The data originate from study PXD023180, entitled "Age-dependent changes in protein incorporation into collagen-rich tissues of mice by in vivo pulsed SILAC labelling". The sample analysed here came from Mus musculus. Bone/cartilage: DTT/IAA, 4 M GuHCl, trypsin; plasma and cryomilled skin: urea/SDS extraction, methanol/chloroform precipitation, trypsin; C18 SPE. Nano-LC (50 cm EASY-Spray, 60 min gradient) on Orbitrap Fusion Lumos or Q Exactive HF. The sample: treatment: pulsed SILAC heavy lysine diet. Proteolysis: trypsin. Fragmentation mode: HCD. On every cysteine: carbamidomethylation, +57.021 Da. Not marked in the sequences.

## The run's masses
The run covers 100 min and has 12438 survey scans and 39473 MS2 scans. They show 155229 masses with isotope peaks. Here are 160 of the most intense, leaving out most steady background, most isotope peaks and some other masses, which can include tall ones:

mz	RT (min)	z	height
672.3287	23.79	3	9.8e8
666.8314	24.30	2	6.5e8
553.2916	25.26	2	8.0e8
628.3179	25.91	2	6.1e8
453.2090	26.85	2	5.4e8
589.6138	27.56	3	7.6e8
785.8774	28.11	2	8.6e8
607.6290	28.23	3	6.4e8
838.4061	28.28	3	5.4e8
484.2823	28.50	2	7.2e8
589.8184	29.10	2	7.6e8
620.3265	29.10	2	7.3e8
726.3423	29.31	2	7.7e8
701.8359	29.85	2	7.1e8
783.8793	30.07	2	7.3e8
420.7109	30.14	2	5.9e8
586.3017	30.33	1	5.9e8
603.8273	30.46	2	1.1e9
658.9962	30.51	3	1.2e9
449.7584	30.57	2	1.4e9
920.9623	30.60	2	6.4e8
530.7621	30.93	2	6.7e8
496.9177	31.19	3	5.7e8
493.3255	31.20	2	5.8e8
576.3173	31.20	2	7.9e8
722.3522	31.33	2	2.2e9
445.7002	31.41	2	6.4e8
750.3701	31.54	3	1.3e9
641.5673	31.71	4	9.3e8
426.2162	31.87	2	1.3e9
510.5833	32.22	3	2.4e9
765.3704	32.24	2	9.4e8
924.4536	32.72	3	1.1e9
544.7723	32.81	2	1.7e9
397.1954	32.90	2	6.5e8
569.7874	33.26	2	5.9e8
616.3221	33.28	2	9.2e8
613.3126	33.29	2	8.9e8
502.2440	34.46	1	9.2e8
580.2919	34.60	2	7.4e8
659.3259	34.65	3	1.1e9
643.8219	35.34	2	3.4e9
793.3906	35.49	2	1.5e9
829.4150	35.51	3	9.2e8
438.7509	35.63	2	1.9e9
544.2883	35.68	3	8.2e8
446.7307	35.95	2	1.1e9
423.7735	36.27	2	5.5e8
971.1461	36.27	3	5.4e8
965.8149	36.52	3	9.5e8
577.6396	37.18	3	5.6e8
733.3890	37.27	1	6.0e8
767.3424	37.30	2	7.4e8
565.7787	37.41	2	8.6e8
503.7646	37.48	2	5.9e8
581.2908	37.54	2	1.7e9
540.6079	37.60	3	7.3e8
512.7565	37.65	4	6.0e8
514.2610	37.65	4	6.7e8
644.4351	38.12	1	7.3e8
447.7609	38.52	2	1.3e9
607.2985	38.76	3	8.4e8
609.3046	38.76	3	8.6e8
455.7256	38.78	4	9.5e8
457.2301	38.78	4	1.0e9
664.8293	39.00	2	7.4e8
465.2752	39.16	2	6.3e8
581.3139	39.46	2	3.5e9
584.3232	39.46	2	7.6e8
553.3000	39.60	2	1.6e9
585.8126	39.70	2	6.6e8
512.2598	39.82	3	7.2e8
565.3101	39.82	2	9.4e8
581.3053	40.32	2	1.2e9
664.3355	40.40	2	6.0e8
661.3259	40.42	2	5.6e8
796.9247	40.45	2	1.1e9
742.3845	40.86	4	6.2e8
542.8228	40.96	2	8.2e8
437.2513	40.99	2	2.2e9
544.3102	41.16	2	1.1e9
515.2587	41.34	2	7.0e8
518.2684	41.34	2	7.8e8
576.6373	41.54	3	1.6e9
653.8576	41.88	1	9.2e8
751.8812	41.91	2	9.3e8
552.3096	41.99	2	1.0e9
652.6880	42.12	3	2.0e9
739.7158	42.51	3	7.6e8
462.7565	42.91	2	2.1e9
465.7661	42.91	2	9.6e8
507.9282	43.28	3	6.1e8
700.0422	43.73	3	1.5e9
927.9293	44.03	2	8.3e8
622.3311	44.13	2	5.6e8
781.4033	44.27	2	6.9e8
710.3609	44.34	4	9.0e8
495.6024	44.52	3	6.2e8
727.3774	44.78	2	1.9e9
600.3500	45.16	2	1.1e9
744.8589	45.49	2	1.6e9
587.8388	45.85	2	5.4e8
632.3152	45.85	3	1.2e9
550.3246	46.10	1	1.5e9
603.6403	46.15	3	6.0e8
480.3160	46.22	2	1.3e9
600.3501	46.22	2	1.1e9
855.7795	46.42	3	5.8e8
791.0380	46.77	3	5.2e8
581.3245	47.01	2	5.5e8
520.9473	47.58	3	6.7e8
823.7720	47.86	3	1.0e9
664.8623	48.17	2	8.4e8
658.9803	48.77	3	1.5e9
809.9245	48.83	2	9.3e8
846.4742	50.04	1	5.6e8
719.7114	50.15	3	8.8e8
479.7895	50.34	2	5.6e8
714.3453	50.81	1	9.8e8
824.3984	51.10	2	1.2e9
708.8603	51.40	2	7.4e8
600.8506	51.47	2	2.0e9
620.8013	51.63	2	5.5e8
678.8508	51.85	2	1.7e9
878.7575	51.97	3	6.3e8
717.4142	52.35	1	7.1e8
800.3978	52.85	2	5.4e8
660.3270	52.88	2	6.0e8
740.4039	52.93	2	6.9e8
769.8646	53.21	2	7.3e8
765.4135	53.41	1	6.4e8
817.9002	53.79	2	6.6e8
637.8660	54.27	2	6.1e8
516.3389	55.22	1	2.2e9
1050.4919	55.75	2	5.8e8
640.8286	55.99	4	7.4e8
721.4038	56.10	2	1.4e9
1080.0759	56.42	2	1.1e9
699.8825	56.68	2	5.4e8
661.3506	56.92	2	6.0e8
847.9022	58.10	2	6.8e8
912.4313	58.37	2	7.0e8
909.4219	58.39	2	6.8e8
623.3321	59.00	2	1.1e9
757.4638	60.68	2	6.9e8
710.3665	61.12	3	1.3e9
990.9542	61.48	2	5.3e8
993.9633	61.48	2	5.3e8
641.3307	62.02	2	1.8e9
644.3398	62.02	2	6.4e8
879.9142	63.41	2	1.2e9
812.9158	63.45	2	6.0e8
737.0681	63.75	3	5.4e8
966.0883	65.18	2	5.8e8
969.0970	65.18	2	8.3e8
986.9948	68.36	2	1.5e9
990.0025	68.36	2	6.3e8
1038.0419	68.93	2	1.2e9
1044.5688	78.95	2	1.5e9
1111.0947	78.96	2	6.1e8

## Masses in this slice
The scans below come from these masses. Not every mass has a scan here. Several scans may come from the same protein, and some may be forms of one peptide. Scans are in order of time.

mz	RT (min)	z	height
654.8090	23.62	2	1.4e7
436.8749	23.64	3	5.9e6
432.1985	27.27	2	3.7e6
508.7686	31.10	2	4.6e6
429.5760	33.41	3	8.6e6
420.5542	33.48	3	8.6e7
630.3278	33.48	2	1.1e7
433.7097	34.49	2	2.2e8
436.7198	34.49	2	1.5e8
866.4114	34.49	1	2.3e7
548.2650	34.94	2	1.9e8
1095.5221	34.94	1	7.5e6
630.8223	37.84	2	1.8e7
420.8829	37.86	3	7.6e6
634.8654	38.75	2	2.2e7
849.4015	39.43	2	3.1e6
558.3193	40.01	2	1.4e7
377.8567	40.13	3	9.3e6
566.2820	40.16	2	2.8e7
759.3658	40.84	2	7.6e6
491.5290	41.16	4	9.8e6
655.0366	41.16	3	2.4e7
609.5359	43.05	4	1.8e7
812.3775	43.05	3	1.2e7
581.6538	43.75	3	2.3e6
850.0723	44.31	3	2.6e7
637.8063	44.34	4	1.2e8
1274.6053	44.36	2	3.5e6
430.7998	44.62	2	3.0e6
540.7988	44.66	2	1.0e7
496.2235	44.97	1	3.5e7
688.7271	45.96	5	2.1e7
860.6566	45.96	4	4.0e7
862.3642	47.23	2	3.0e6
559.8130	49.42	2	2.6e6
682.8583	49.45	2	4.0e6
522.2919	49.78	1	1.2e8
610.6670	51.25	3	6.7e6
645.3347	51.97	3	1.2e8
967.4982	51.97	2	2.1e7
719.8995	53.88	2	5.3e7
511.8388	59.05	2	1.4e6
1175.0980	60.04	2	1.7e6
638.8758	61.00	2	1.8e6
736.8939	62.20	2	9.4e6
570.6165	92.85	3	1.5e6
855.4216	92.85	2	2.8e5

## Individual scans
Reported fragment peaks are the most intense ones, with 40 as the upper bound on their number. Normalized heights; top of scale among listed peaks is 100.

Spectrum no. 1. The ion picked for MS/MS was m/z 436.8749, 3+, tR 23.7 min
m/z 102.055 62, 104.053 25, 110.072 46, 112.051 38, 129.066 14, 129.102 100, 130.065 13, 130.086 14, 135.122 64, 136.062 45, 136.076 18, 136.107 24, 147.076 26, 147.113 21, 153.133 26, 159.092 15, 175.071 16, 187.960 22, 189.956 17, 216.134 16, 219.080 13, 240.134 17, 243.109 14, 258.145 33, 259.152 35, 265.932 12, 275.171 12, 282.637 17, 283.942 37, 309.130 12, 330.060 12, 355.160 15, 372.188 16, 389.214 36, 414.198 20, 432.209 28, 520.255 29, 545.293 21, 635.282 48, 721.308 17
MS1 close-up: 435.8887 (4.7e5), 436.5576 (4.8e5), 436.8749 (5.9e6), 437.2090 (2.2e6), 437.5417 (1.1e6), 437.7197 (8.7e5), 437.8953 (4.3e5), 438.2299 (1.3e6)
Match: SSKELEDMNQK (confidence 99%)
Annotation: 102.055 E immonium, 104.053 M immonium, 129.102 y1-H2O, 130.086 y1-NH3, 147.076 a2, 147.113 y1, 175.071 b2, 258.145 y2-NH3, 275.171 y2, 372.188 y3-NH3, 389.214 y3, 414.198 b4-H2O, 432.209 b4, 520.255 y4, 545.293 b5, 635.282 y5

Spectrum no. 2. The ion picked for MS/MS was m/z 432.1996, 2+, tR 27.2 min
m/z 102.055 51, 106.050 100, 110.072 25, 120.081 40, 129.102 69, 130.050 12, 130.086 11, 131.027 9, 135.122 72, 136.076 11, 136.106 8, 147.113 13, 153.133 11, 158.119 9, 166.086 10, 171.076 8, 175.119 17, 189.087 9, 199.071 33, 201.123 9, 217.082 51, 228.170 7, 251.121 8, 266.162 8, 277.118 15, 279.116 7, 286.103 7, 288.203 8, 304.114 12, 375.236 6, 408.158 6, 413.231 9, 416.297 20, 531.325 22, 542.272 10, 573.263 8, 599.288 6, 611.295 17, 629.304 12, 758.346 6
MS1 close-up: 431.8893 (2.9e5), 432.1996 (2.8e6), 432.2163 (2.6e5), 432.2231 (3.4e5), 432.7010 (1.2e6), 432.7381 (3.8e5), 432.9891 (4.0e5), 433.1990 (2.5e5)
Match: K[+6.0201]MFESES (confidence 99%)
Annotation: 102.055 E immonium, 106.050 y1, 120.081 F immonium, 217.082 y2-H2O, 266.162 b2, 304.114 y3-H2O, 408.158 internal MFE, 413.231 b3, 542.272 b4, 611.295 b5-H2O, 629.304 b5, 758.346 b6

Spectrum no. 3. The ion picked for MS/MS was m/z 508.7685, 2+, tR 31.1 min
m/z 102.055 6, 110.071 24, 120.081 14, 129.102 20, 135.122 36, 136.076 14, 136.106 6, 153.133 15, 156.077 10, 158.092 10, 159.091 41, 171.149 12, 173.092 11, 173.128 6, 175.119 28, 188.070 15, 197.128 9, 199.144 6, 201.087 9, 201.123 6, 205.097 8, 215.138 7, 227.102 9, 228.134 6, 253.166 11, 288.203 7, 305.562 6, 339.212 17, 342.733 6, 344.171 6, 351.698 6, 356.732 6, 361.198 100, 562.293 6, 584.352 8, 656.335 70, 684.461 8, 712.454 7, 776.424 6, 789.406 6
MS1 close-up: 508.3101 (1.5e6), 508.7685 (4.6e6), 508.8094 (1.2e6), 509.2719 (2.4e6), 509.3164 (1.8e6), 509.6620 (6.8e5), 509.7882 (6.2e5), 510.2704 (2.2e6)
Match: LRDVGDWR (confidence 35%); other (confidence 65%)
Annotation: 158.092 y1-NH3, 159.091 W immonium, 175.119 y1, 253.166 b2-NH3, 344.171 y2-NH3, 361.198 y2, 656.335 b6

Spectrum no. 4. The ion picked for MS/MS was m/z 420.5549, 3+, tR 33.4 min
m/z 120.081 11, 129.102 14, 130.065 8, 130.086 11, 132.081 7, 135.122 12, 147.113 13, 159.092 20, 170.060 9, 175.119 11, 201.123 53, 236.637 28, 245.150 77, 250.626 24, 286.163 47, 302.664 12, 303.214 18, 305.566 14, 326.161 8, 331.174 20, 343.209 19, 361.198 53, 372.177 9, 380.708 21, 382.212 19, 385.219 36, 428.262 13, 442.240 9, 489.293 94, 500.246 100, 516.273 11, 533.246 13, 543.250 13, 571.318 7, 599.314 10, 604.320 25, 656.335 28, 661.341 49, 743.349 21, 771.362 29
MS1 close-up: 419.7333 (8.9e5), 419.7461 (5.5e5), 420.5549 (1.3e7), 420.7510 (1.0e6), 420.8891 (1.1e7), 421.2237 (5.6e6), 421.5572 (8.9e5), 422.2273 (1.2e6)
Match: DLRDVGDWRK (confidence 99%)
Annotation: 129.102 y1-H2O, 130.086 y1-NH3, 147.113 y1, 159.092 W immonium, 201.123 a2, 236.637 y3-NH3++, 245.150 y3++, 250.626 b4++, 302.664 y4++, 303.214 y2, 331.174 y5++, 380.708 y6++, 382.212 y9+++, 385.219 b3, 489.293 y3, 500.246 b4, 516.273 y8++, 571.318 a5, 599.314 b5, 604.320 y4, 656.335 b6, 661.341 y5, 771.362 b7

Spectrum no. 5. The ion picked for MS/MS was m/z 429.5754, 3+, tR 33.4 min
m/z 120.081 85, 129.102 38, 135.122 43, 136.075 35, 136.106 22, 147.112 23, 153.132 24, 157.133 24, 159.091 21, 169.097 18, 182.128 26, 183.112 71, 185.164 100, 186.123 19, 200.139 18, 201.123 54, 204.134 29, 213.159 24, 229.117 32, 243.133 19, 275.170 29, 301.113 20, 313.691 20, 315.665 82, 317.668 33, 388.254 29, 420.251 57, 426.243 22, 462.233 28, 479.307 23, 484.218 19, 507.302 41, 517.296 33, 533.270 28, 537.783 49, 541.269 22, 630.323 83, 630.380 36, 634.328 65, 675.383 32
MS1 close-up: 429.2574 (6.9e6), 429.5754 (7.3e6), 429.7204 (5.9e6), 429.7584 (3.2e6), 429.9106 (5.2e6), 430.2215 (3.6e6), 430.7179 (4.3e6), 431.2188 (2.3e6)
Match: VIADNVK[+6.0201]DWSK[+6.0201] (confidence 99%)
Annotation: 135.122 y1-H2O, 136.106 y1-NH3, 153.132 y1, 159.091 W immonium, 185.164 a2, 213.159 b2, 301.113 internal ADN, 426.243 y3, 537.783 y9++, 541.269 y4, 675.383 y5

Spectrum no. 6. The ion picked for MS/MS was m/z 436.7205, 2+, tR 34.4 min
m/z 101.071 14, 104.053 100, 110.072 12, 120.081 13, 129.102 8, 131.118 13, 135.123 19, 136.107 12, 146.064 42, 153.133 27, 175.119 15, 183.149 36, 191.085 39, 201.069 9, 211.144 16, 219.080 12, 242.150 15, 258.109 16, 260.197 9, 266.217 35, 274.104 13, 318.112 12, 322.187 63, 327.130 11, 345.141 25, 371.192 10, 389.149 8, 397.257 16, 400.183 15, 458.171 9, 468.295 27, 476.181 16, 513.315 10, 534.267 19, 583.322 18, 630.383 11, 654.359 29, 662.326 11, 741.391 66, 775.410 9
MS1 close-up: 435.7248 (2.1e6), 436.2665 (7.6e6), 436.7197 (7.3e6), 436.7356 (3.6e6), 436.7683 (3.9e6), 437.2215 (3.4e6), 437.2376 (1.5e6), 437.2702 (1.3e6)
Match: MSADAMLK[+6.0201] (confidence 99%)
Annotation: 104.053 M immonium, 135.123 y1-H2O, 136.107 y1-NH3, 153.133 y1, 191.085 a2, 201.069 b2-H2O, 219.080 b2, 258.109 internal ADA, 266.217 y2, 274.104 internal SAD, 318.112 internal DAM, 345.141 internal SADA, 389.149 internal ADAM, 397.257 y3, 458.171 b5-H2O, 468.295 y4, 476.181 b5, 583.322 y5, 654.359 y6, 741.391 y7

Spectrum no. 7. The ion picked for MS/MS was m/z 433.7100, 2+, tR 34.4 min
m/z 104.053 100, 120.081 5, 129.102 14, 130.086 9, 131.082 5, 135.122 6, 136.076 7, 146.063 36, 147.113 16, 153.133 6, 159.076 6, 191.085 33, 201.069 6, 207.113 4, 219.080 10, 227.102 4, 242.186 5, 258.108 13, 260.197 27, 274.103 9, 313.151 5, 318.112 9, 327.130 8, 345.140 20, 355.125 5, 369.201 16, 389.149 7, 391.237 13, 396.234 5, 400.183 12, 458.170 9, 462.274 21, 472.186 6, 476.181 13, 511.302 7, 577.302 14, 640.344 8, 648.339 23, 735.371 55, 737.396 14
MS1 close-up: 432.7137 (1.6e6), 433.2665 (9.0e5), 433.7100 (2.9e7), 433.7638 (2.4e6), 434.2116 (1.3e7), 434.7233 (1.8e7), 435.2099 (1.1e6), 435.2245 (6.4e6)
Compared with scan 6, this peptide measures about 6.02 Da lighter. Shared peaks include scan 6's b2 and b5. Shifted by that mass: scan 6's y1 to 147.113, y2 to 260.197, y3 to 391.237, y4 to 462.274, y5 to 577.302.
Match: MSADAMLK (confidence 99%)
Annotation: 104.053 M immonium, 129.102 y1-H2O, 130.086 y1-NH3, 131.082 internal SA-CO, 147.113 y1, 159.076 internal SA, 191.085 a2, 201.069 b2-H2O, 219.080 b2, 242.186 y2-H2O, 258.108 internal ADA, 260.197 y2, 274.103 internal SAD, 318.112 internal DAM, 345.140 internal SADA, 389.149 internal ADAM, 391.237 y3, 458.170 b5-H2O, 462.274 y4, 476.181 b5, 577.302 y5, 648.339 y6, 735.371 y7

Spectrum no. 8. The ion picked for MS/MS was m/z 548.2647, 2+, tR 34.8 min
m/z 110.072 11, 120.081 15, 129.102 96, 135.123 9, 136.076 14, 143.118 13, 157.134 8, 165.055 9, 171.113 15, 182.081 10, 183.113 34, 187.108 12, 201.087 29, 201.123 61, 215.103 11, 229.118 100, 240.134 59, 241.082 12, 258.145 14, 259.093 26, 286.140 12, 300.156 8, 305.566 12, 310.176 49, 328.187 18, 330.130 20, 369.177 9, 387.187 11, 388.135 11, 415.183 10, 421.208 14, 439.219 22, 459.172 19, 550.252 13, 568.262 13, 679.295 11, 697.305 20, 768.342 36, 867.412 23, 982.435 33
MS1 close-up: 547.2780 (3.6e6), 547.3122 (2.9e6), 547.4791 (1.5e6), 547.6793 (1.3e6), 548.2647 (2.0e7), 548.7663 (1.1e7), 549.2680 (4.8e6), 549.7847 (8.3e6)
Match: IDVAEEEKY (confidence 99%)
Annotation: 136.076 Y immonium, 143.118 internal VA-CO, 171.113 internal VA, 182.081 y1, 187.108 internal DV-CO, 201.087 internal AE, 201.123 a2, 215.103 internal DV, 229.118 b2, 240.134 internal EK-H2O, 241.082 internal EE-H2O, 258.145 internal EK, 259.093 internal EE, 286.140 internal DVA, 300.156 internal VAE, 310.176 y2, 328.187 b3, 330.130 internal AEE, 369.177 internal EEK-H2O, 387.187 internal EEK, 388.135 internal EEE, 415.183 internal DVAE, 421.208 y3-H2O, 439.219 y3, 459.172 internal AEEE, 550.252 y4-H2O, 568.262 y4, 679.295 y5-H2O, 697.305 y5, 768.342 y6, 867.412 y7, 982.435 y8

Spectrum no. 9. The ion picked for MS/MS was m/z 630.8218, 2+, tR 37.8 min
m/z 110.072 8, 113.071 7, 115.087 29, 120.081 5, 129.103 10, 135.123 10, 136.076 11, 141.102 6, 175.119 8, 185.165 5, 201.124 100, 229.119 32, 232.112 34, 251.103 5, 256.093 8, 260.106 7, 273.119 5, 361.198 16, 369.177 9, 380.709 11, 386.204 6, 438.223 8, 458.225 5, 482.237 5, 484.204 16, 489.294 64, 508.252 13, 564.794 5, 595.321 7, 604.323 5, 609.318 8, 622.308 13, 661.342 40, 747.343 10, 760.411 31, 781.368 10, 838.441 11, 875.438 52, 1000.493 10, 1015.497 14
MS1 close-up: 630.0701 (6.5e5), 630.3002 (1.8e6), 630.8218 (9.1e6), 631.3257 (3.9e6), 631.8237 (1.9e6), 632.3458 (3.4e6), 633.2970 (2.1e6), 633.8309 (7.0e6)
Relative to scan 4, this peptide measures about 0.99 Da heavier. Shared peaks include scan 4's y3, y4, y5 and y6++. Moved by the same mass: scan 4's b3 to 386.204.
Match: DLR[+0.9840]DVGDWRK (confidence 90%)
Annotation: 129.103 y1-H2O, 201.124 a2, 229.119 b2, 273.119 internal R[+0.9840]D, 369.177 b3-NH3, 380.709 y6++, 386.204 b3, 438.223 y7++, 484.204 b4-NH3, 489.294 y3, 508.252 y8-NH3++, 564.794 y9-NH3++, 604.323 y4, 622.308 prec-NH3++, 661.342 y5, 760.411 y6, 875.438 y7, 1015.497 y8-NH3

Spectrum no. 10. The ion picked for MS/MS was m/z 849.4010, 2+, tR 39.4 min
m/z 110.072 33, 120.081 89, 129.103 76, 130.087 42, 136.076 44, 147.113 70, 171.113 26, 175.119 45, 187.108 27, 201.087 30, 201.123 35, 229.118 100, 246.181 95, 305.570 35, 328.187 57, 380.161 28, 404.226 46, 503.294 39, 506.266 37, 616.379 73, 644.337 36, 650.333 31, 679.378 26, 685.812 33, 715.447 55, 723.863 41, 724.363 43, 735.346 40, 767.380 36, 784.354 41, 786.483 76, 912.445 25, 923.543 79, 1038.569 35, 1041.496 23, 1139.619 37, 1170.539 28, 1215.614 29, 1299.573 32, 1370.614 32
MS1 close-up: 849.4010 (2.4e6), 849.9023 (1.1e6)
Against scan 8, the neutral mass is about 602.27 Da heavier. Shared peaks include that scan's b2 and b3. Moved by the same mass: that scan's y1 to 784.354 (y6 here), y2 to 912.445 (y7 here), y3 to 1041.496 (y8 here), y4 to 1170.539 (y9 here), y5 to 1299.573 (y10 here).
Match: IDVAEEEKYDMEVK (confidence 99%)
Annotation: 129.103 y1-H2O, 130.087 y1-NH3, 136.076 Y immonium, 147.113 y1, 171.113 internal VA, 201.087 internal AE, 201.123 a2, 229.118 b2, 246.181 y2, 328.187 b3, 506.266 y4, 685.812 y11++, 735.346 y12++, 784.354 y6, 912.445 y7, 1041.496 y8, 1170.539 y9, 1299.573 y10, 1370.614 y11

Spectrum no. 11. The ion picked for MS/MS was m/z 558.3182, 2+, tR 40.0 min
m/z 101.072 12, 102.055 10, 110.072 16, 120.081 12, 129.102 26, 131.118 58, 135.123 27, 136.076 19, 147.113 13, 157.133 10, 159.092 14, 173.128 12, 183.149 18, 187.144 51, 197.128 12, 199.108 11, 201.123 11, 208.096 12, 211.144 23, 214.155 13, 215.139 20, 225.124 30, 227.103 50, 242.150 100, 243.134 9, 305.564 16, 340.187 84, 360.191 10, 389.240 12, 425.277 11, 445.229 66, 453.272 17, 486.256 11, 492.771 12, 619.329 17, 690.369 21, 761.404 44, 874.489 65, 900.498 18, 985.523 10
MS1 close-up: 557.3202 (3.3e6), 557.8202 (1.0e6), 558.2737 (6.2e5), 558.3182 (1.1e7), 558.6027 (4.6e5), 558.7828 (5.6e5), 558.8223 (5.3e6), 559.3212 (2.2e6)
Match: LQIAATELEK (confidence 99%)
Annotation: 101.072 Q immonium, 102.055 E immonium, 129.102 y1-H2O, 147.113 y1, 214.155 a2, 225.124 b2-NH3, 242.150 b2, 389.240 y3, 492.771 y9-H2O++, 619.329 y5, 690.369 y6, 761.404 y7, 874.489 y8, 985.523 y9-NH3

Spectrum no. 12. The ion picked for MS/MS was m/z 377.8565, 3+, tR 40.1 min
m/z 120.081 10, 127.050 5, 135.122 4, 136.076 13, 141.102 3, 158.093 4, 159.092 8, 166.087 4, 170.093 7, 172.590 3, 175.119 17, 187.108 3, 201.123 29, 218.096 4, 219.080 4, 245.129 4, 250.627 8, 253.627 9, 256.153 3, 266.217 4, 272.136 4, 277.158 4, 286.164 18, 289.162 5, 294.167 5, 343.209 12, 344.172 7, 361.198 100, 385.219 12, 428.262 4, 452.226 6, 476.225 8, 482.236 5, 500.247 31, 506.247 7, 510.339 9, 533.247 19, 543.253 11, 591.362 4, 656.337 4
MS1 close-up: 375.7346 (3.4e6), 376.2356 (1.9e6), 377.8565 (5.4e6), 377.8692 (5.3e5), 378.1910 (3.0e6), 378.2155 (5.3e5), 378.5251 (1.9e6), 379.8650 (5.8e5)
Compared with scan 4, this peptide measures about 128.10 Da lighter. The peaks in common include that scan's b3, b4, b4++ and b6. Moved by the same mass, divided by the ion's charge: that scan's y2 to 175.119 (y1 here), y3 to 361.198 (y2 here), y4 to 476.225 (y3 here), y5 to 533.247 (y4 here), y8++ to 452.226 (y7++ here).
Match: DLRDVGDWR (confidence 99%)
Annotation: 158.093 y1-NH3, 159.092 W immonium, 172.590 y2-NH3++, 175.119 y1, 201.123 a2, 250.627 b4++, 272.136 internal RD, 344.172 y2-NH3, 361.198 y2, 385.219 b3, 452.226 y7++, 476.225 y3, 482.236 b4-H2O, 500.247 b4, 533.247 y4, 656.337 b6

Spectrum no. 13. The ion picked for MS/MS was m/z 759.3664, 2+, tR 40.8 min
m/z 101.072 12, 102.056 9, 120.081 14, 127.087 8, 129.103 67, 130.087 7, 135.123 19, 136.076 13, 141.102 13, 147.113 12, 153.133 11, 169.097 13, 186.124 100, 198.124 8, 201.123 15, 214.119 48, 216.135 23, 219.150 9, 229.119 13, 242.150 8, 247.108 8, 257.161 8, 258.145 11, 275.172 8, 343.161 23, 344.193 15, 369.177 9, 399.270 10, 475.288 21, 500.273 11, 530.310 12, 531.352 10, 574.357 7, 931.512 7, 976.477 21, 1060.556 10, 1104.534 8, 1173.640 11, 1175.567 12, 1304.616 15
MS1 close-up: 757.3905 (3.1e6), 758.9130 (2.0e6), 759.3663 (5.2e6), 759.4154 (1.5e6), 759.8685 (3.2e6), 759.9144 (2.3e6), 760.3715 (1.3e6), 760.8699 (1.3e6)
Match: NVEAQSTEEMFVK[+6.0201] (confidence 99%)
Annotation: 101.072 Q immonium, 102.056 E immonium, 120.081 F immonium, 135.123 y1-H2O, 153.133 y1, 186.124 a2, 201.123 internal VE-CO, 214.119 b2, 229.119 internal VE, 343.161 b3, 399.270 y3, 530.310 y4, 976.477 y8, 1104.534 y9, 1175.567 y10, 1304.616 y11

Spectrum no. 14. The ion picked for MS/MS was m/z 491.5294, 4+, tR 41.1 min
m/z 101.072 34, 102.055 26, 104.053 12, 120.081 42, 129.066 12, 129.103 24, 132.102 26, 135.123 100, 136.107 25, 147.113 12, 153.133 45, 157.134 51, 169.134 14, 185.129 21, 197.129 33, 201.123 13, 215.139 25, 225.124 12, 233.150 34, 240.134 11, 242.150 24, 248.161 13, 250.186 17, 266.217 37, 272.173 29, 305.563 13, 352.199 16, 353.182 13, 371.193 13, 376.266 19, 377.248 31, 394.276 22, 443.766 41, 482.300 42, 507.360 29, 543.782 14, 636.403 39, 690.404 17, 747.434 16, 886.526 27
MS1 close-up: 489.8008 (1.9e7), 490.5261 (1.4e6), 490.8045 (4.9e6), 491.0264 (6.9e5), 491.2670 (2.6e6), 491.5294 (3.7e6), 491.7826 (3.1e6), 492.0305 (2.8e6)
Match: ALK[+6.0201]DEEK[+6.0201]MELQEIQLK[+6.0201] (confidence 90%)
Annotation: 101.072 Q immonium, 102.055 E immonium, 104.053 M immonium, 135.123 y1-H2O, 136.107 y1-NH3, 153.133 y1, 157.134 a2, 185.129 b2, 266.217 y2, 353.182 internal ELQ-H2O, 371.193 internal ELQ, 376.266 y3-H2O, 377.248 y3-NH3, 394.276 y3, 507.360 y4, 543.782 b9++, 636.403 y5, 747.434 y6-NH3

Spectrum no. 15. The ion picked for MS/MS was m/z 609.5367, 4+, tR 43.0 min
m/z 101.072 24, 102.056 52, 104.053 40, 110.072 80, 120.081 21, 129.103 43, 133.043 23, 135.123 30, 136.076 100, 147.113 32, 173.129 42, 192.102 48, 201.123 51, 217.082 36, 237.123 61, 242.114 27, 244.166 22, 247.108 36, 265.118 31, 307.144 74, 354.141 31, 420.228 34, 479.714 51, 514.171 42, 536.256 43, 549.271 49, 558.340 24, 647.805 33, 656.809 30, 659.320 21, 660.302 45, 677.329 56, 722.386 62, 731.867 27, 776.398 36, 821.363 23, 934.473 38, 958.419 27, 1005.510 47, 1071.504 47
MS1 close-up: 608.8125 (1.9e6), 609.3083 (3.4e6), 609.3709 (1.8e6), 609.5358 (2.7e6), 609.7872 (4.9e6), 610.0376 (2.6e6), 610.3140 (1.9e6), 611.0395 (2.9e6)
Match: SEHCPPLHIPGSMSEVQELCK (confidence 99%)
Annotation: 101.072 Q immonium, 102.056 E immonium, 104.053 M immonium, 110.072 H immonium, 129.103 y1-H2O, 133.043 C(cam) immonium, 147.113 y1, 217.082 b2, 242.114 internal PGS, 307.144 y2, 354.141 b3, 420.228 y3, 479.714 b8++, 514.171 b4, 536.256 b9++, 549.271 y4, 558.340 internal PPLHI, 647.805 b12-H2O++, 656.809 b12++, 659.320 y5-H2O, 660.302 y5-NH3, 677.329 y5, 776.398 y6, 821.363 b7, 958.419 b8, 1071.504 b9

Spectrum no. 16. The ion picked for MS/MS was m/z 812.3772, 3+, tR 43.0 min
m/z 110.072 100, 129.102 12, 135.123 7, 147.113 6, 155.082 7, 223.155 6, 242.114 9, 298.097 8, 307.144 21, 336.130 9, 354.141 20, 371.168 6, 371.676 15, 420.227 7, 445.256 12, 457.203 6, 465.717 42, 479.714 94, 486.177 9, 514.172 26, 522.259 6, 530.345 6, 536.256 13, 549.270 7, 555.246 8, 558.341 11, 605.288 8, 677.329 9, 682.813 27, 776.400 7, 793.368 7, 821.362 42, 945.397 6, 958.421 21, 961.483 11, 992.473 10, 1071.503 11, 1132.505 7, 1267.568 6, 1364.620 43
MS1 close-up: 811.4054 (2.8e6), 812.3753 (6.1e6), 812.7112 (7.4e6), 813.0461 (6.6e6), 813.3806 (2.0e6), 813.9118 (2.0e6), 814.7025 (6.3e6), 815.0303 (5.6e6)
Same neutral mass as scan 15, in a different charge state and at about the same time. Shared peaks include scan 15's b9, b9++, y1, y2, y3, y4, y5 and y6.
Match: SEHCPPLHIPGSMSEVQELCK (confidence 99%)
Annotation: 110.072 H immonium, 129.102 y1-H2O, 147.113 y1, 155.082 internal PG, 242.114 internal PGS, 298.097 internal HC, 307.144 y2, 336.130 b3-H2O, 354.141 b3, 420.227 y3, 445.256 internal PPLH, 479.714 b8++, 486.177 a4, 514.172 b4, 536.256 b9++, 549.270 y4, 558.341 internal PPLHI, 677.329 y5, 682.813 y12++, 776.400 y6, 793.368 a7, 821.362 b7, 958.421 b8, 961.483 y17++, 992.473 y8, 1071.503 b9, 1267.568 y11, 1364.620 y12

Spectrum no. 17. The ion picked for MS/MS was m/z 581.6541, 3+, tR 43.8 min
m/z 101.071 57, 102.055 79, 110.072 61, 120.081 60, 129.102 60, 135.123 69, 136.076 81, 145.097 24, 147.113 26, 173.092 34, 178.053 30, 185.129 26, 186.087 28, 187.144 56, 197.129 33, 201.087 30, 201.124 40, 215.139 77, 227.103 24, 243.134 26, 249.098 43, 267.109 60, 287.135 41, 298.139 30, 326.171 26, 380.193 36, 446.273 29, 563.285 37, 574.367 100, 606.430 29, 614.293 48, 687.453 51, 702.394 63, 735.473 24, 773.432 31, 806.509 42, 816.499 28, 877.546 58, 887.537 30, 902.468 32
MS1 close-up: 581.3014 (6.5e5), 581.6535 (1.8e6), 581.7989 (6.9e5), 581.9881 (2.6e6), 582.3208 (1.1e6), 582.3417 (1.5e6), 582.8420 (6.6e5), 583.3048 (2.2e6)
Match: EHIYALEAELGTLRK (confidence 99%)
Annotation: 102.055 a1, 110.072 H immonium, 129.102 y1-H2O, 136.076 Y immonium, 147.113 y1, 249.098 b2-H2O, 267.109 b2, 380.193 b3, 574.367 y5, 614.293 b5, 687.453 y6, 816.499 y7, 887.537 y8

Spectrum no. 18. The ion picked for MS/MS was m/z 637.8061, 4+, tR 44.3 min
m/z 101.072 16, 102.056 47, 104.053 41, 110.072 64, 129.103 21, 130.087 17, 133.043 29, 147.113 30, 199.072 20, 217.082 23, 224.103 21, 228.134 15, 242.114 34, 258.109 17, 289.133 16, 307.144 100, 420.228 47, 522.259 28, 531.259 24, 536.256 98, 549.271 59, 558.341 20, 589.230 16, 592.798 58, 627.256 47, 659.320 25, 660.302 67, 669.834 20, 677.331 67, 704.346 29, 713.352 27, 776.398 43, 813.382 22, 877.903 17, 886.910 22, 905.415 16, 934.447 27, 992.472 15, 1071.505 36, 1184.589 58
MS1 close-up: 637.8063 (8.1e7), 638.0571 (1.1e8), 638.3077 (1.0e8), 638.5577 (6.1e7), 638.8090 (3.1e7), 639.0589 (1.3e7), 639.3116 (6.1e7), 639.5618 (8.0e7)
Against scan 15, this peptide measures about 113.08 Da heavier. The peaks in common include that scan's y1, y2, y3, y4, y5 and y6. Shifted by that mass, divided by the ion's charge: that scan's b4 to 627.256 (b5 here), b7 to 934.447 (b8 here), b8 to 1071.505 (b9 here), b8++ to 536.256 (b9++ here), b9 to 1184.589 (b10 here).
Match: LSEHCPPLHIPGSMSEVQELCK (confidence 99%)
Annotation: 101.072 Q immonium, 102.056 E immonium, 104.053 M immonium, 110.072 H immonium, 129.103 y1-H2O, 130.087 y1-NH3, 133.043 C(cam) immonium, 147.113 y1, 199.072 internal SE-H2O, 217.082 internal SE, 224.103 internal PGS-H2O, 228.134 internal VQ, 242.114 internal PGS, 258.109 internal QE, 289.133 y2-H2O, 307.144 y2, 420.228 y3, 531.259 y4-H2O, 536.256 b9++, 549.271 y4, 558.341 internal PPLHI, 589.230 internal PGSMSE, 592.798 b10++, 627.256 b5, 659.320 y5-H2O, 660.302 y5-NH3, 669.834 b12++, 677.331 y5, 704.346 b13-H2O++, 713.352 b13++, 776.398 y6, 813.382 b15-H2O++, 877.903 b16-H2O++, 886.910 b16++, 934.447 b8, 992.472 y8, 1071.505 b9, 1184.589 b10

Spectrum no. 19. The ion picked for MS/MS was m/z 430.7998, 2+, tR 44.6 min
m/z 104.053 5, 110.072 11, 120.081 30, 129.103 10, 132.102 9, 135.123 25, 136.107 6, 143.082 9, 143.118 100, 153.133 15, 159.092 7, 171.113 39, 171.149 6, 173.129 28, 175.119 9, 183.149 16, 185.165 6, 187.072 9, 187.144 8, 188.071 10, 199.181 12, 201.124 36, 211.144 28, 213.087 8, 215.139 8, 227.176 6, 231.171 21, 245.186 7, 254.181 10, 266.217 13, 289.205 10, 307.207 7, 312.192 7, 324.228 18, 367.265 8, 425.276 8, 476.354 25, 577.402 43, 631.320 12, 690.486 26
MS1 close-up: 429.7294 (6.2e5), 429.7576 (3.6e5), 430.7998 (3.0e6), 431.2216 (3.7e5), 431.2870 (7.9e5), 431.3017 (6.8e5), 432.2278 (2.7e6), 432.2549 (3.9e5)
Match: GLITPIIK[+6.0201] (confidence 99%)
Annotation: 135.123 y1-H2O, 136.107 y1-NH3, 143.118 a2, 153.133 y1, 171.113 b2, 183.149 internal PI-CO, 187.144 internal IT-CO, 199.181 internal LI-CO, 211.144 internal PI, 215.139 internal IT, 227.176 internal LI, 266.217 y2, 289.205 y5++, 312.192 internal ITP, 324.228 internal PII, 425.276 internal LITP, 476.354 y4, 577.402 y5, 690.486 y6

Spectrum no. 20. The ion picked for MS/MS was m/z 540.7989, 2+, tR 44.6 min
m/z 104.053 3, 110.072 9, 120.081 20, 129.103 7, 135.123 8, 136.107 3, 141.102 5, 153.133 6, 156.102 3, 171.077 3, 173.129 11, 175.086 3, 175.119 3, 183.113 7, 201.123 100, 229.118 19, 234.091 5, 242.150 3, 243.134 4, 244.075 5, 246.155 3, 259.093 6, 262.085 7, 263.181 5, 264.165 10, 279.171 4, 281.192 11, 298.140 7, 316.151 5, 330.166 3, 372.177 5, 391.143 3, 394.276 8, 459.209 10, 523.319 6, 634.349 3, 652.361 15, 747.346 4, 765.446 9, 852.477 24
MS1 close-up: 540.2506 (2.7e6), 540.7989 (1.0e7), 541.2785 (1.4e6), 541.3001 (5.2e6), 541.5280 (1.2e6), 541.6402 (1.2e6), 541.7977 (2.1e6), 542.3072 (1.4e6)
Match: DLSLEEIQK[+6.0201] (confidence 99%)
Annotation: 135.123 y1-H2O, 136.107 y1-NH3, 153.133 y1, 201.123 a2, 229.118 b2, 242.150 internal IQ, 243.134 internal LE, 259.093 internal EE, 263.181 y2-H2O, 264.165 y2-NH3, 281.192 y2, 298.140 b3-H2O, 316.151 b3, 330.166 internal SLE, 372.177 internal LEE, 394.276 y3, 459.209 internal SLEE, 523.319 y4, 634.349 y5-H2O, 652.361 y5, 765.446 y6, 852.477 y7

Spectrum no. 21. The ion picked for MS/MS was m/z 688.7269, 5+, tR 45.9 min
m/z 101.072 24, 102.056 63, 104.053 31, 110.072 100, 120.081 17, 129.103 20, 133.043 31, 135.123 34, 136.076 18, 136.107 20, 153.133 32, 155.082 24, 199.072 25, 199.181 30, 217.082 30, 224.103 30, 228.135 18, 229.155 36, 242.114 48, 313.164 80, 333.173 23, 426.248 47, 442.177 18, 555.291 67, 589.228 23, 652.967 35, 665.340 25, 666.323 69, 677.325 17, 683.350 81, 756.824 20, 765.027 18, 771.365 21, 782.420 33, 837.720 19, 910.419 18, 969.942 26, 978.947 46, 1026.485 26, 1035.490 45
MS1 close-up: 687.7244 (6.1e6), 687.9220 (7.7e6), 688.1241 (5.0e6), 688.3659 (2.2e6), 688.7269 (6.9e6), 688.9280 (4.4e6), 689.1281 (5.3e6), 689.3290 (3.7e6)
Match: ESEK[+6.0201]ENYLSEHCPPLHIPGSMSEVQELCK[+6.0201] (confidence 90%)
Annotation: 101.072 Q immonium, 102.056 a1, 104.053 M immonium, 110.072 H immonium, 133.043 C(cam) immonium, 135.123 y1-H2O, 136.076 Y immonium, 136.107 y1-NH3, 153.133 y1, 155.082 internal PG, 199.072 b2-H2O, 217.082 b2, 224.103 internal PGS-H2O, 228.135 internal VQ, 242.114 internal PGS, 313.164 y2, 333.173 y5-H2O++, 426.248 y3, 555.291 y4, 589.228 internal PGSMSE, 652.967 b16+++, 665.340 y5-H2O, 666.323 y5-NH3, 683.350 y5, 756.824 b12++, 782.420 y6, 910.419 b15++, 969.942 b16-H2O++, 978.947 b16++, 1026.485 b17-H2O++, 1035.490 b17++

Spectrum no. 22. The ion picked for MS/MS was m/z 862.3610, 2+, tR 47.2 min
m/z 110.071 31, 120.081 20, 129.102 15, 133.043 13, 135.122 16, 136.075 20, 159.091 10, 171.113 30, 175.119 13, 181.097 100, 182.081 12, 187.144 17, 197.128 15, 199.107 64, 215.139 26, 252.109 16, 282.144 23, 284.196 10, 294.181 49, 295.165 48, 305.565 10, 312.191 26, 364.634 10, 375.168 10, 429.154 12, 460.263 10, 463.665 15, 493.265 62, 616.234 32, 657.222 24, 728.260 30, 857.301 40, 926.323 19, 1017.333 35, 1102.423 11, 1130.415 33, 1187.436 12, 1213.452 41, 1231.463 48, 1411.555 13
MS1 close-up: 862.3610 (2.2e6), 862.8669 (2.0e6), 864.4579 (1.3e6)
Match: HNNCMAECLTPTIY (confidence 99%)
Annotation: 110.071 H immonium, 133.043 C(cam) immonium, 136.075 Y immonium, 171.113 internal TP-CO, 181.097 internal TP-H2O, 182.081 y1, 187.144 internal LT-CO, 197.128 internal LT-H2O, 199.107 internal TP, 215.139 internal LT, 252.109 b2, 294.181 internal LTP-H2O, 295.165 y2, 312.191 internal LTP, 375.168 internal CLT, 429.154 b7++, 493.265 y4, 616.234 b10++, 657.222 b5, 728.260 b6, 857.301 b7, 1017.333 b8, 1102.423 a9, 1130.415 b9, 1213.452 b10-H2O, 1231.463 b10, 1411.555 b12-H2O

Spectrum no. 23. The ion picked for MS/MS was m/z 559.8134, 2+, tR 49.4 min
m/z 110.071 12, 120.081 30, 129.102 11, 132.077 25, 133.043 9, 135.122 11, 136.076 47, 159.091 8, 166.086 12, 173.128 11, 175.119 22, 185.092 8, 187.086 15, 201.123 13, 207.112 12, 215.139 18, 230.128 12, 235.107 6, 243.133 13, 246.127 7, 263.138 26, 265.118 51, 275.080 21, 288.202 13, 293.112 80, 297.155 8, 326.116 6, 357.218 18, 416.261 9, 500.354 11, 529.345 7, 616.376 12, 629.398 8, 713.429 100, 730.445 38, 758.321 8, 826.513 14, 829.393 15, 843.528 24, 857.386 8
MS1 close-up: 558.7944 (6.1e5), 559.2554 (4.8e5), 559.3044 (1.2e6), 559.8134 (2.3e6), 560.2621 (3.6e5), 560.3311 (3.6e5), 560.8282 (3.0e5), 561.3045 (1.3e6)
Match: YEIPSIGAIR (confidence 99%)
Annotation: 136.076 Y immonium, 173.128 internal SI-CO, 175.119 y1, 185.092 internal PS, 201.123 internal SI, 215.139 internal EI-CO, 243.133 internal EI, 265.118 a2, 288.202 y2, 293.112 b2, 357.218 y7++, 416.261 y4, 529.345 y5, 616.376 y6, 713.429 y7, 826.513 y8

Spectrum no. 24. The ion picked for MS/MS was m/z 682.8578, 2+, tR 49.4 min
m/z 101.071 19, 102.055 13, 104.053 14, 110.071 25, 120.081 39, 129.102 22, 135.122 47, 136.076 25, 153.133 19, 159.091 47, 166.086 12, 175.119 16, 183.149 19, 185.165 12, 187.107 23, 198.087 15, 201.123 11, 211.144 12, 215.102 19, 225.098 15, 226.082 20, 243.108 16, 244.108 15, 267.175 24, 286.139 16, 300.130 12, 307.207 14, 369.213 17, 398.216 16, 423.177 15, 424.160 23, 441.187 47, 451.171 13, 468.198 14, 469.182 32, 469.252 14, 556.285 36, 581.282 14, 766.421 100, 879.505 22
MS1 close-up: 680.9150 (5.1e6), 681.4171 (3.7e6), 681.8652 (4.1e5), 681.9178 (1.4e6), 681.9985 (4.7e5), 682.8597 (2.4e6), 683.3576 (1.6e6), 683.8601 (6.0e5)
Match: QNGWLPISAMNK[+6.0201] (confidence 99%)
Annotation: 101.071 a1, 104.053 M immonium, 135.122 y1-H2O, 153.133 y1, 159.091 W immonium, 183.149 internal LP-CO, 201.123 internal IS, 211.144 internal LP, 225.098 b2-H2O, 226.082 b2-NH3, 243.108 b2, 244.108 internal GW, 267.175 y2, 300.130 b3, 369.213 internal PISA, 398.216 y3, 468.198 b4-H2O, 469.182 b4-NH3, 469.252 y4, 556.285 y5, 581.282 b5-H2O, 766.421 y7, 879.505 y8

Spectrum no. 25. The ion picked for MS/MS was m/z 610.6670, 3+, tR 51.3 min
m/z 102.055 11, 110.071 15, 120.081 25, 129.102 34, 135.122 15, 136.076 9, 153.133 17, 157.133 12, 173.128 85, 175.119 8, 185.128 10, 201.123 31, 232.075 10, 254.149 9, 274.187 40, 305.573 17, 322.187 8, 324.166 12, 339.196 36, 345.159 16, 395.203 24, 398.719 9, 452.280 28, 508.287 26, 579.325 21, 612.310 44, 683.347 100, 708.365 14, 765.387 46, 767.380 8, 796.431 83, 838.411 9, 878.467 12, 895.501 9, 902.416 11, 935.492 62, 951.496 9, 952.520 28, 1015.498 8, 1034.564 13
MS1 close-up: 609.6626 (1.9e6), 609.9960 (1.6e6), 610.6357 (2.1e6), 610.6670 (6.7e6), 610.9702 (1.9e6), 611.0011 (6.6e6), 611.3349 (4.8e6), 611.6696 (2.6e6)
Match: VSHALAEGLGVIACIGEK[+6.0201] (confidence 99%)
Annotation: 102.055 E immonium, 110.071 H immonium, 135.122 y1-H2O, 153.133 y1, 157.133 internal AL-CO, 185.128 internal AL, 232.075 internal AC, 322.187 internal HAL, 324.166 b3, 339.196 y3, 345.159 internal IAC, 395.203 b4, 398.719 y7++, 452.280 y4, 508.287 b5, 579.325 b6, 612.310 y5, 683.347 y6, 708.365 b7, 765.387 b8, 796.431 y7, 878.467 b9, 895.501 y8, 935.492 b10, 952.520 y9, 1034.564 b11

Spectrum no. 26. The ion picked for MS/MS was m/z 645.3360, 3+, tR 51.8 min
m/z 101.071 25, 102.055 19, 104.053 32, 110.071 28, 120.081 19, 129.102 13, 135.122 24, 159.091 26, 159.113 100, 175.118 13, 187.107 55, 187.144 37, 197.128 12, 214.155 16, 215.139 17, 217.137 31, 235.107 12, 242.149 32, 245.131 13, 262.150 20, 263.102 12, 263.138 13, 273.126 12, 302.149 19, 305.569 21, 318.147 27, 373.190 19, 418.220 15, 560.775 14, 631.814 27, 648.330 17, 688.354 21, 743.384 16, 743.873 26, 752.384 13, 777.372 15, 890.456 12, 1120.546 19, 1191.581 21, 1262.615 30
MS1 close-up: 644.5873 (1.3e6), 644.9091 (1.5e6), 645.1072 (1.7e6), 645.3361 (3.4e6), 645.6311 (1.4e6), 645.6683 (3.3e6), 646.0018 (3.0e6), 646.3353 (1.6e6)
Match: SVMLQIAATELEKEESR (confidence 99%)
Annotation: 101.071 Q immonium, 102.055 E immonium, 104.053 M immonium, 159.113 a2, 175.118 y1, 187.107 b2, 214.155 internal LQ-CO, 217.137 internal ML-CO, 242.149 internal LQ, 245.131 internal ML, 262.150 y2, 318.147 b3, 373.190 internal MLQ, 560.775 y9++, 631.814 y11++, 648.330 y5, 688.354 y12++, 743.384 y13-H2O++, 743.873 y13-NH3++, 752.384 y13++, 777.372 y6, 890.456 y7, 1120.546 y9, 1191.581 y10, 1262.615 y11

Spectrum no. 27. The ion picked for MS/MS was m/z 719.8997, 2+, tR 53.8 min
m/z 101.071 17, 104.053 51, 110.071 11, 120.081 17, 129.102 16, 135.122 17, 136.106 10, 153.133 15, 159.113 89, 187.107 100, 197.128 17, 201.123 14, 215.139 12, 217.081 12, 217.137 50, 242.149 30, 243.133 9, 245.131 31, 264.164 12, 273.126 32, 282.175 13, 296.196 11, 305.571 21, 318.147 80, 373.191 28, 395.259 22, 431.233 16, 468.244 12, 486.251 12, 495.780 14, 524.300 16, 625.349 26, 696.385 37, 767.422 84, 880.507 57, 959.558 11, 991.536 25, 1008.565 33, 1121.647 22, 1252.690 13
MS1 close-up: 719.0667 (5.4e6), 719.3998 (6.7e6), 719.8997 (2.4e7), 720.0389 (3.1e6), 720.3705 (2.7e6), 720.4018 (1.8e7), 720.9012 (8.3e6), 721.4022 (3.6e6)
Against scan 26, the neutral mass is about 495.20 Da lighter. Shared peaks include that scan's b2 and b3. Shifted by that mass: that scan's y5 to 153.133 (y1 here), y6 to 282.175 (y2 here), y7 to 395.259 (y3 here), y9 to 625.349 (y5 here), y10 to 696.385 (y6 here).
Match: SVMLQIAATELEK[+6.0201] (confidence 99%)
Annotation: 101.071 Q immonium, 104.053 M immonium, 135.122 y1-H2O, 136.106 y1-NH3, 153.133 y1, 159.113 a2, 187.107 b2, 215.139 internal EL-CO, 217.137 internal ML-CO, 242.149 internal LQ, 243.133 internal EL, 245.131 internal ML, 264.164 y2-H2O, 282.175 y2, 318.147 b3, 373.191 internal MLQ, 395.259 y3, 431.233 b4, 495.780 y9-H2O++, 524.300 y4, 625.349 y5, 696.385 y6, 767.422 y7, 880.507 y8, 991.536 y9-NH3, 1008.565 y9, 1121.647 y10, 1252.690 y11

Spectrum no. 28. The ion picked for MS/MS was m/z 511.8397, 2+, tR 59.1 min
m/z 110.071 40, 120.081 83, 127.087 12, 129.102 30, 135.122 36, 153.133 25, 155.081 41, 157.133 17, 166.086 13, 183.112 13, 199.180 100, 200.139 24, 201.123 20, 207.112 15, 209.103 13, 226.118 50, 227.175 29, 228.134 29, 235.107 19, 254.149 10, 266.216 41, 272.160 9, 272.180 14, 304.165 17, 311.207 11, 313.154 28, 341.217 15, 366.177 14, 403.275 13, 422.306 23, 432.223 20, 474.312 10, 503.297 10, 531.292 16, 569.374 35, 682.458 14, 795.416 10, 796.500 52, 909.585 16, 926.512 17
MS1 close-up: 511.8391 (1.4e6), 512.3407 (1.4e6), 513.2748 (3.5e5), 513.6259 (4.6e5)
Match: ILNIFGVIK[+6.0201] (confidence 99%)
Annotation: 120.081 F immonium, 135.122 y1-H2O, 153.133 y1, 199.180 a2, 200.139 internal LN-CO, 227.175 b2, 228.134 internal LN, 266.216 y2, 304.165 internal FGV, 341.217 b3, 422.306 y4, 432.223 internal NIFG, 569.374 y5, 682.458 y6, 796.500 y7, 909.585 y8

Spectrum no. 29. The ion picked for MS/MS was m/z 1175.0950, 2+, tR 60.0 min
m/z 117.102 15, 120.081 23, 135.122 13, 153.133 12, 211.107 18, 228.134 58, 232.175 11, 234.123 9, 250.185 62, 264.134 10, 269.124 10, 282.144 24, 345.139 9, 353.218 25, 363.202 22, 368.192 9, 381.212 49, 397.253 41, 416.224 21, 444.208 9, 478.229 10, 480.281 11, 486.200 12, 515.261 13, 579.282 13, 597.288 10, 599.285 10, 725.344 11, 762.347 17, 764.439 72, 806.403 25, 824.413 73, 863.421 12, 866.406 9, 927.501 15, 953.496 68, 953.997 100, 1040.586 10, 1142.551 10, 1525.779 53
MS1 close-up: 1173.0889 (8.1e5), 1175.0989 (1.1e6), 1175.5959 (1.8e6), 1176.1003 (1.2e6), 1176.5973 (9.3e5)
Match: VQTDPPSVPICDLYPNGVFPK[+6.0201] (confidence 99%)
Annotation: 120.081 F immonium, 135.122 y1-H2O, 153.133 y1, 211.107 b2-NH3, 228.134 b2, 232.175 y2-H2O, 250.185 y2, 264.134 internal PPS-H2O, 269.124 internal PNG, 282.144 internal PPS, 345.139 internal QTD, 368.192 internal PNGV, 381.212 internal PPSV, 397.253 y3, 444.208 b4, 486.200 internal PICD, 515.261 internal PNGVF, 599.285 internal PICDL, 725.344 b7, 762.347 internal PICDLY, 764.439 y7, 806.403 b8-H2O, 824.413 b8, 927.501 y8, 953.496 y17++, 953.997 y17++ isotope, 1040.586 y9, 1525.779 y13

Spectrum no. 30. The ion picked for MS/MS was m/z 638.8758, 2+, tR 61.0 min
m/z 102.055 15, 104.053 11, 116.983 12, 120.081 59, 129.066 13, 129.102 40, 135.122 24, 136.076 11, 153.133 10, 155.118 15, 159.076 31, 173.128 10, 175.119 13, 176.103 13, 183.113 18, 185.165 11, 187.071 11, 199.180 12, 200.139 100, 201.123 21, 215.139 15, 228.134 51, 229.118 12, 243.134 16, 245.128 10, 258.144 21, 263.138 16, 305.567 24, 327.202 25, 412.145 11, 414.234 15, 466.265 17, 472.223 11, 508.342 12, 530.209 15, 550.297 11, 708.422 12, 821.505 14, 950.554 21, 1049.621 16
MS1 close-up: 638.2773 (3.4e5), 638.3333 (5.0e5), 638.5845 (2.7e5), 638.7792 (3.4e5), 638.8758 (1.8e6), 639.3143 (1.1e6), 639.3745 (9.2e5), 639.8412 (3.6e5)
Match: NLVELAELELK[+6.0201] (confidence 99%)
Annotation: 102.055 E immonium, 135.122 y1-H2O, 153.133 y1, 200.139 a2, 228.134 b2, 327.202 b3, 508.342 y4, 708.422 y6, 821.505 y7, 950.554 y8, 1049.621 y9

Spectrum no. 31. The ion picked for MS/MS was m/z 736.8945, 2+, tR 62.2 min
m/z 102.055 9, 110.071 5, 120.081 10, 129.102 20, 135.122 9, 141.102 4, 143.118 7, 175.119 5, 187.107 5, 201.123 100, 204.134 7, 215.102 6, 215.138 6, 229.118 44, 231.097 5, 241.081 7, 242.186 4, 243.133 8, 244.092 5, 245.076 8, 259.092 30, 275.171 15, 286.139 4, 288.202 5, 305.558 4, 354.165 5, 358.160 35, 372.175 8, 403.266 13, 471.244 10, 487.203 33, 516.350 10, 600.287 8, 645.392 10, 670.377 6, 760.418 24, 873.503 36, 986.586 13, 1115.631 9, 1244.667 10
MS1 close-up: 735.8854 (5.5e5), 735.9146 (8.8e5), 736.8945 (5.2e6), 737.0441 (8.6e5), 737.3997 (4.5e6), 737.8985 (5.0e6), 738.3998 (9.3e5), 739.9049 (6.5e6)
Match: DIEEIIDELKAGK (confidence 99%)
Annotation: 102.055 E immonium, 129.102 y1-H2O, 187.107 y2-NH3, 201.123 a2, 204.134 y2, 215.138 internal IE-CO, 229.118 b2, 231.097 internal EE-CO, 241.081 internal EE-H2O, 242.186 internal LK, 243.133 internal IE, 245.076 internal DE, 259.092 internal EE, 275.171 y3, 354.165 internal IEE-H2O, 358.160 b3, 372.175 internal IEE, 403.266 y4, 471.244 internal EIID, 487.203 b4, 516.350 y5, 600.287 b5, 645.392 y6, 670.377 y12-H2O++, 760.418 y7, 873.503 y8, 986.586 y9, 1115.631 y10, 1244.667 y11

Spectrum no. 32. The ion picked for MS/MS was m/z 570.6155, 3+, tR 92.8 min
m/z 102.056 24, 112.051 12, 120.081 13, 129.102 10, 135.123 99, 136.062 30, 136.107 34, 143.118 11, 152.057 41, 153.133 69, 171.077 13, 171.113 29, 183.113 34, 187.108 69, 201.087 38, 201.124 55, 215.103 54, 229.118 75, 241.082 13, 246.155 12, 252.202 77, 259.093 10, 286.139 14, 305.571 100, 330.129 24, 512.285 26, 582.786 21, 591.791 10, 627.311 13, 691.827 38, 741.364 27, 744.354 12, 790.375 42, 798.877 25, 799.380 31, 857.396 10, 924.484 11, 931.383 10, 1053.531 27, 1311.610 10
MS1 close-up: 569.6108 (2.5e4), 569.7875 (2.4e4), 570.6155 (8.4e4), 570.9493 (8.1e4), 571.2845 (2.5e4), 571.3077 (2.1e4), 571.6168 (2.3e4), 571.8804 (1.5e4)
Against scan 10, the neutral mass is about 12.04 Da heavier. Shared peaks include that scan's b2. Moved by the same mass, divided by the ion's charge: that scan's y7 to 924.484, y8 to 1053.531, y10 to 1311.610, y11++ to 691.827, y12++ to 741.364.
Match: IDVAEEEK[+6.0201]YDMEVK[+6.0201] (confidence 99%)
Annotation: 102.056 E immonium, 135.123 y1-H2O, 136.107 y1-NH3, 143.118 internal VA-CO, 153.133 y1, 171.113 internal VA, 187.108 internal DV-CO, 201.087 internal AE, 201.124 a2, 215.103 internal DV, 229.118 b2, 241.082 internal EE-H2O, 252.202 y2, 259.093 internal EE, 286.139 internal DVA, 330.129 internal AEE, 512.285 y4, 582.786 y9-H2O++, 591.791 y9++, 627.311 y5, 691.827 y11++, 741.364 y12++, 790.375 y6, 798.877 y13++, 799.380 y13++ isotope, 924.484 y7, 1053.531 y8, 1311.610 y10

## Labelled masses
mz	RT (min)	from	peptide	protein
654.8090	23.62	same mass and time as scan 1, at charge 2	SSKELEDMNQK	Tnni2
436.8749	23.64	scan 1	SSKELEDMNQK	Tnni2
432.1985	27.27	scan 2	K[+6.0201]MFESES	Tnni2
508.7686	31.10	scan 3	LRDVGDWR (only a guess)	Tnni2, if the peptide is right
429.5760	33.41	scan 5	VIADNVK[+6.0201]DWSK[+6.0201]	Tpi1
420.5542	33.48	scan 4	DLRDVGDWRK	Tnni2
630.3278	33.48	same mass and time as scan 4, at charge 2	DLRDVGDWRK	Tnni2
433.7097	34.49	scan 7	MSADAMLK	Tnni2
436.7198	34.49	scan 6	MSADAMLK[+6.0201]	Tnni2
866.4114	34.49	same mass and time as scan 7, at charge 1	MSADAMLK	Tnni2
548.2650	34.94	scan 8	IDVAEEEKY	Tnni2
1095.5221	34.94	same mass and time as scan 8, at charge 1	IDVAEEEKY	Tnni2
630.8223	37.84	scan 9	DLR[+0.9840]DVGDWRK	Tnni2
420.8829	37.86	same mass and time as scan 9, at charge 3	DLR[+0.9840]DVGDWRK	Tnni2
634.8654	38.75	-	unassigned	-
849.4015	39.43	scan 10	IDVAEEEKYDMEVK	Tnni2
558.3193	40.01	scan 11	LQIAATELEK	Tnni2
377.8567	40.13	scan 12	DLRDVGDWR	Tnni2
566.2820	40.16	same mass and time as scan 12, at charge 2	DLRDVGDWR	Tnni2
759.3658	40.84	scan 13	NVEAQSTEEMFVK[+6.0201]	Cd47
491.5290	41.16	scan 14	ALK[+6.0201]DEEK[+6.0201]MELQEIQLK[+6.0201]	Tpm3
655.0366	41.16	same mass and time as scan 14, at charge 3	ALK[+6.0201]DEEK[+6.0201]MELQEIQLK[+6.0201]	Tpm3
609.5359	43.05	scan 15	SEHCPPLHIPGSMSEVQELCK	Tnni2
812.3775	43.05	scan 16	SEHCPPLHIPGSMSEVQELCK	Tnni2
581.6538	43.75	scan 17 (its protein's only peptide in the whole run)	EHIYALEAELGTLRK	Ccdc194 (rests on one peptide)
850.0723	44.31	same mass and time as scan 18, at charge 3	LSEHCPPLHIPGSMSEVQELCK	Tnni2
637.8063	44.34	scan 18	LSEHCPPLHIPGSMSEVQELCK	Tnni2
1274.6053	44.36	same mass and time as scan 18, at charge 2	LSEHCPPLHIPGSMSEVQELCK	Tnni2
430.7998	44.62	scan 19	GLITPIIK[+6.0201]	Pdhx
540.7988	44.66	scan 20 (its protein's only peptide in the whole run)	DLSLEEIQK[+6.0201]	Stmn1 (or a close relative) (rests on one peptide)
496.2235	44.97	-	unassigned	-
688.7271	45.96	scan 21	ESEK[+6.0201]ENYLSEHCPPLHIPGSMSEVQELCK[+6.0201]	Tnni2
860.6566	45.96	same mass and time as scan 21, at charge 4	ESEK[+6.0201]ENYLSEHCPPLHIPGSMSEVQELCK[+6.0201]	Tnni2
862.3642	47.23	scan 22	HNNCMAECLTPTIY	Ckmt2
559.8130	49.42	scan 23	YEIPSIGAIR	Cacna2d1
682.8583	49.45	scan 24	QNGWLPISAMNK[+6.0201]	Ndufv2
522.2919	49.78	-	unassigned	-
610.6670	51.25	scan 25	VSHALAEGLGVIACIGEK[+6.0201]	Tpi1
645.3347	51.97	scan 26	SVMLQIAATELEKEESR	Tnni2
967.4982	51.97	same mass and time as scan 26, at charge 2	SVMLQIAATELEKEESR	Tnni2
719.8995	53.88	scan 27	SVMLQIAATELEK[+6.0201]	Tnni2
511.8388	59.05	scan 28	ILNIFGVIK[+6.0201]	Tfrc
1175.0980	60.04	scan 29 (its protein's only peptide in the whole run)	VQTDPPSVPICDLYPNGVFPK[+6.0201]	Metap2 (rests on one peptide)
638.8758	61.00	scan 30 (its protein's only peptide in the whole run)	NLVELAELELK[+6.0201]	Snx6 (rests on one peptide)
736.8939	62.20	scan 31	DIEEIIDELKAGK	Ndufv2
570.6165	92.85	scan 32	IDVAEEEK[+6.0201]YDMEVK[+6.0201]	Tnni2
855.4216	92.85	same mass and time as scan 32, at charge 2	IDVAEEEK[+6.0201]YDMEVK[+6.0201]	Tnni2

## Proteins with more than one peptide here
- Scans 1, 2, 4, 6, 7, 8, 9, 10, 11, 12, 15, 16, 18, 21, 26, 27 and 32: 13 peptides of Troponin I, fast skeletal muscle (Tnni2, P13412). These scans cover residues 20-36, 38-66, 72-85, 89-99, 117-124, 154-163 and 176-182 of its 182 residues. Scan 3 may belong here too.
- Scans 5 and 25: 2 peptides of Triosephosphate isomerase (Tpi1, P17751). These scans cover residues 114-131 and 150-160 of its 249 residues.
- Scans 24 and 31: 2 peptides of NADH dehydrogenase [ubiquinone] flavoprotein 2, mitochondrial (Ndufv2, Q9D6J6). These scans cover residues 88-99 and 199-211 of its 248 residues.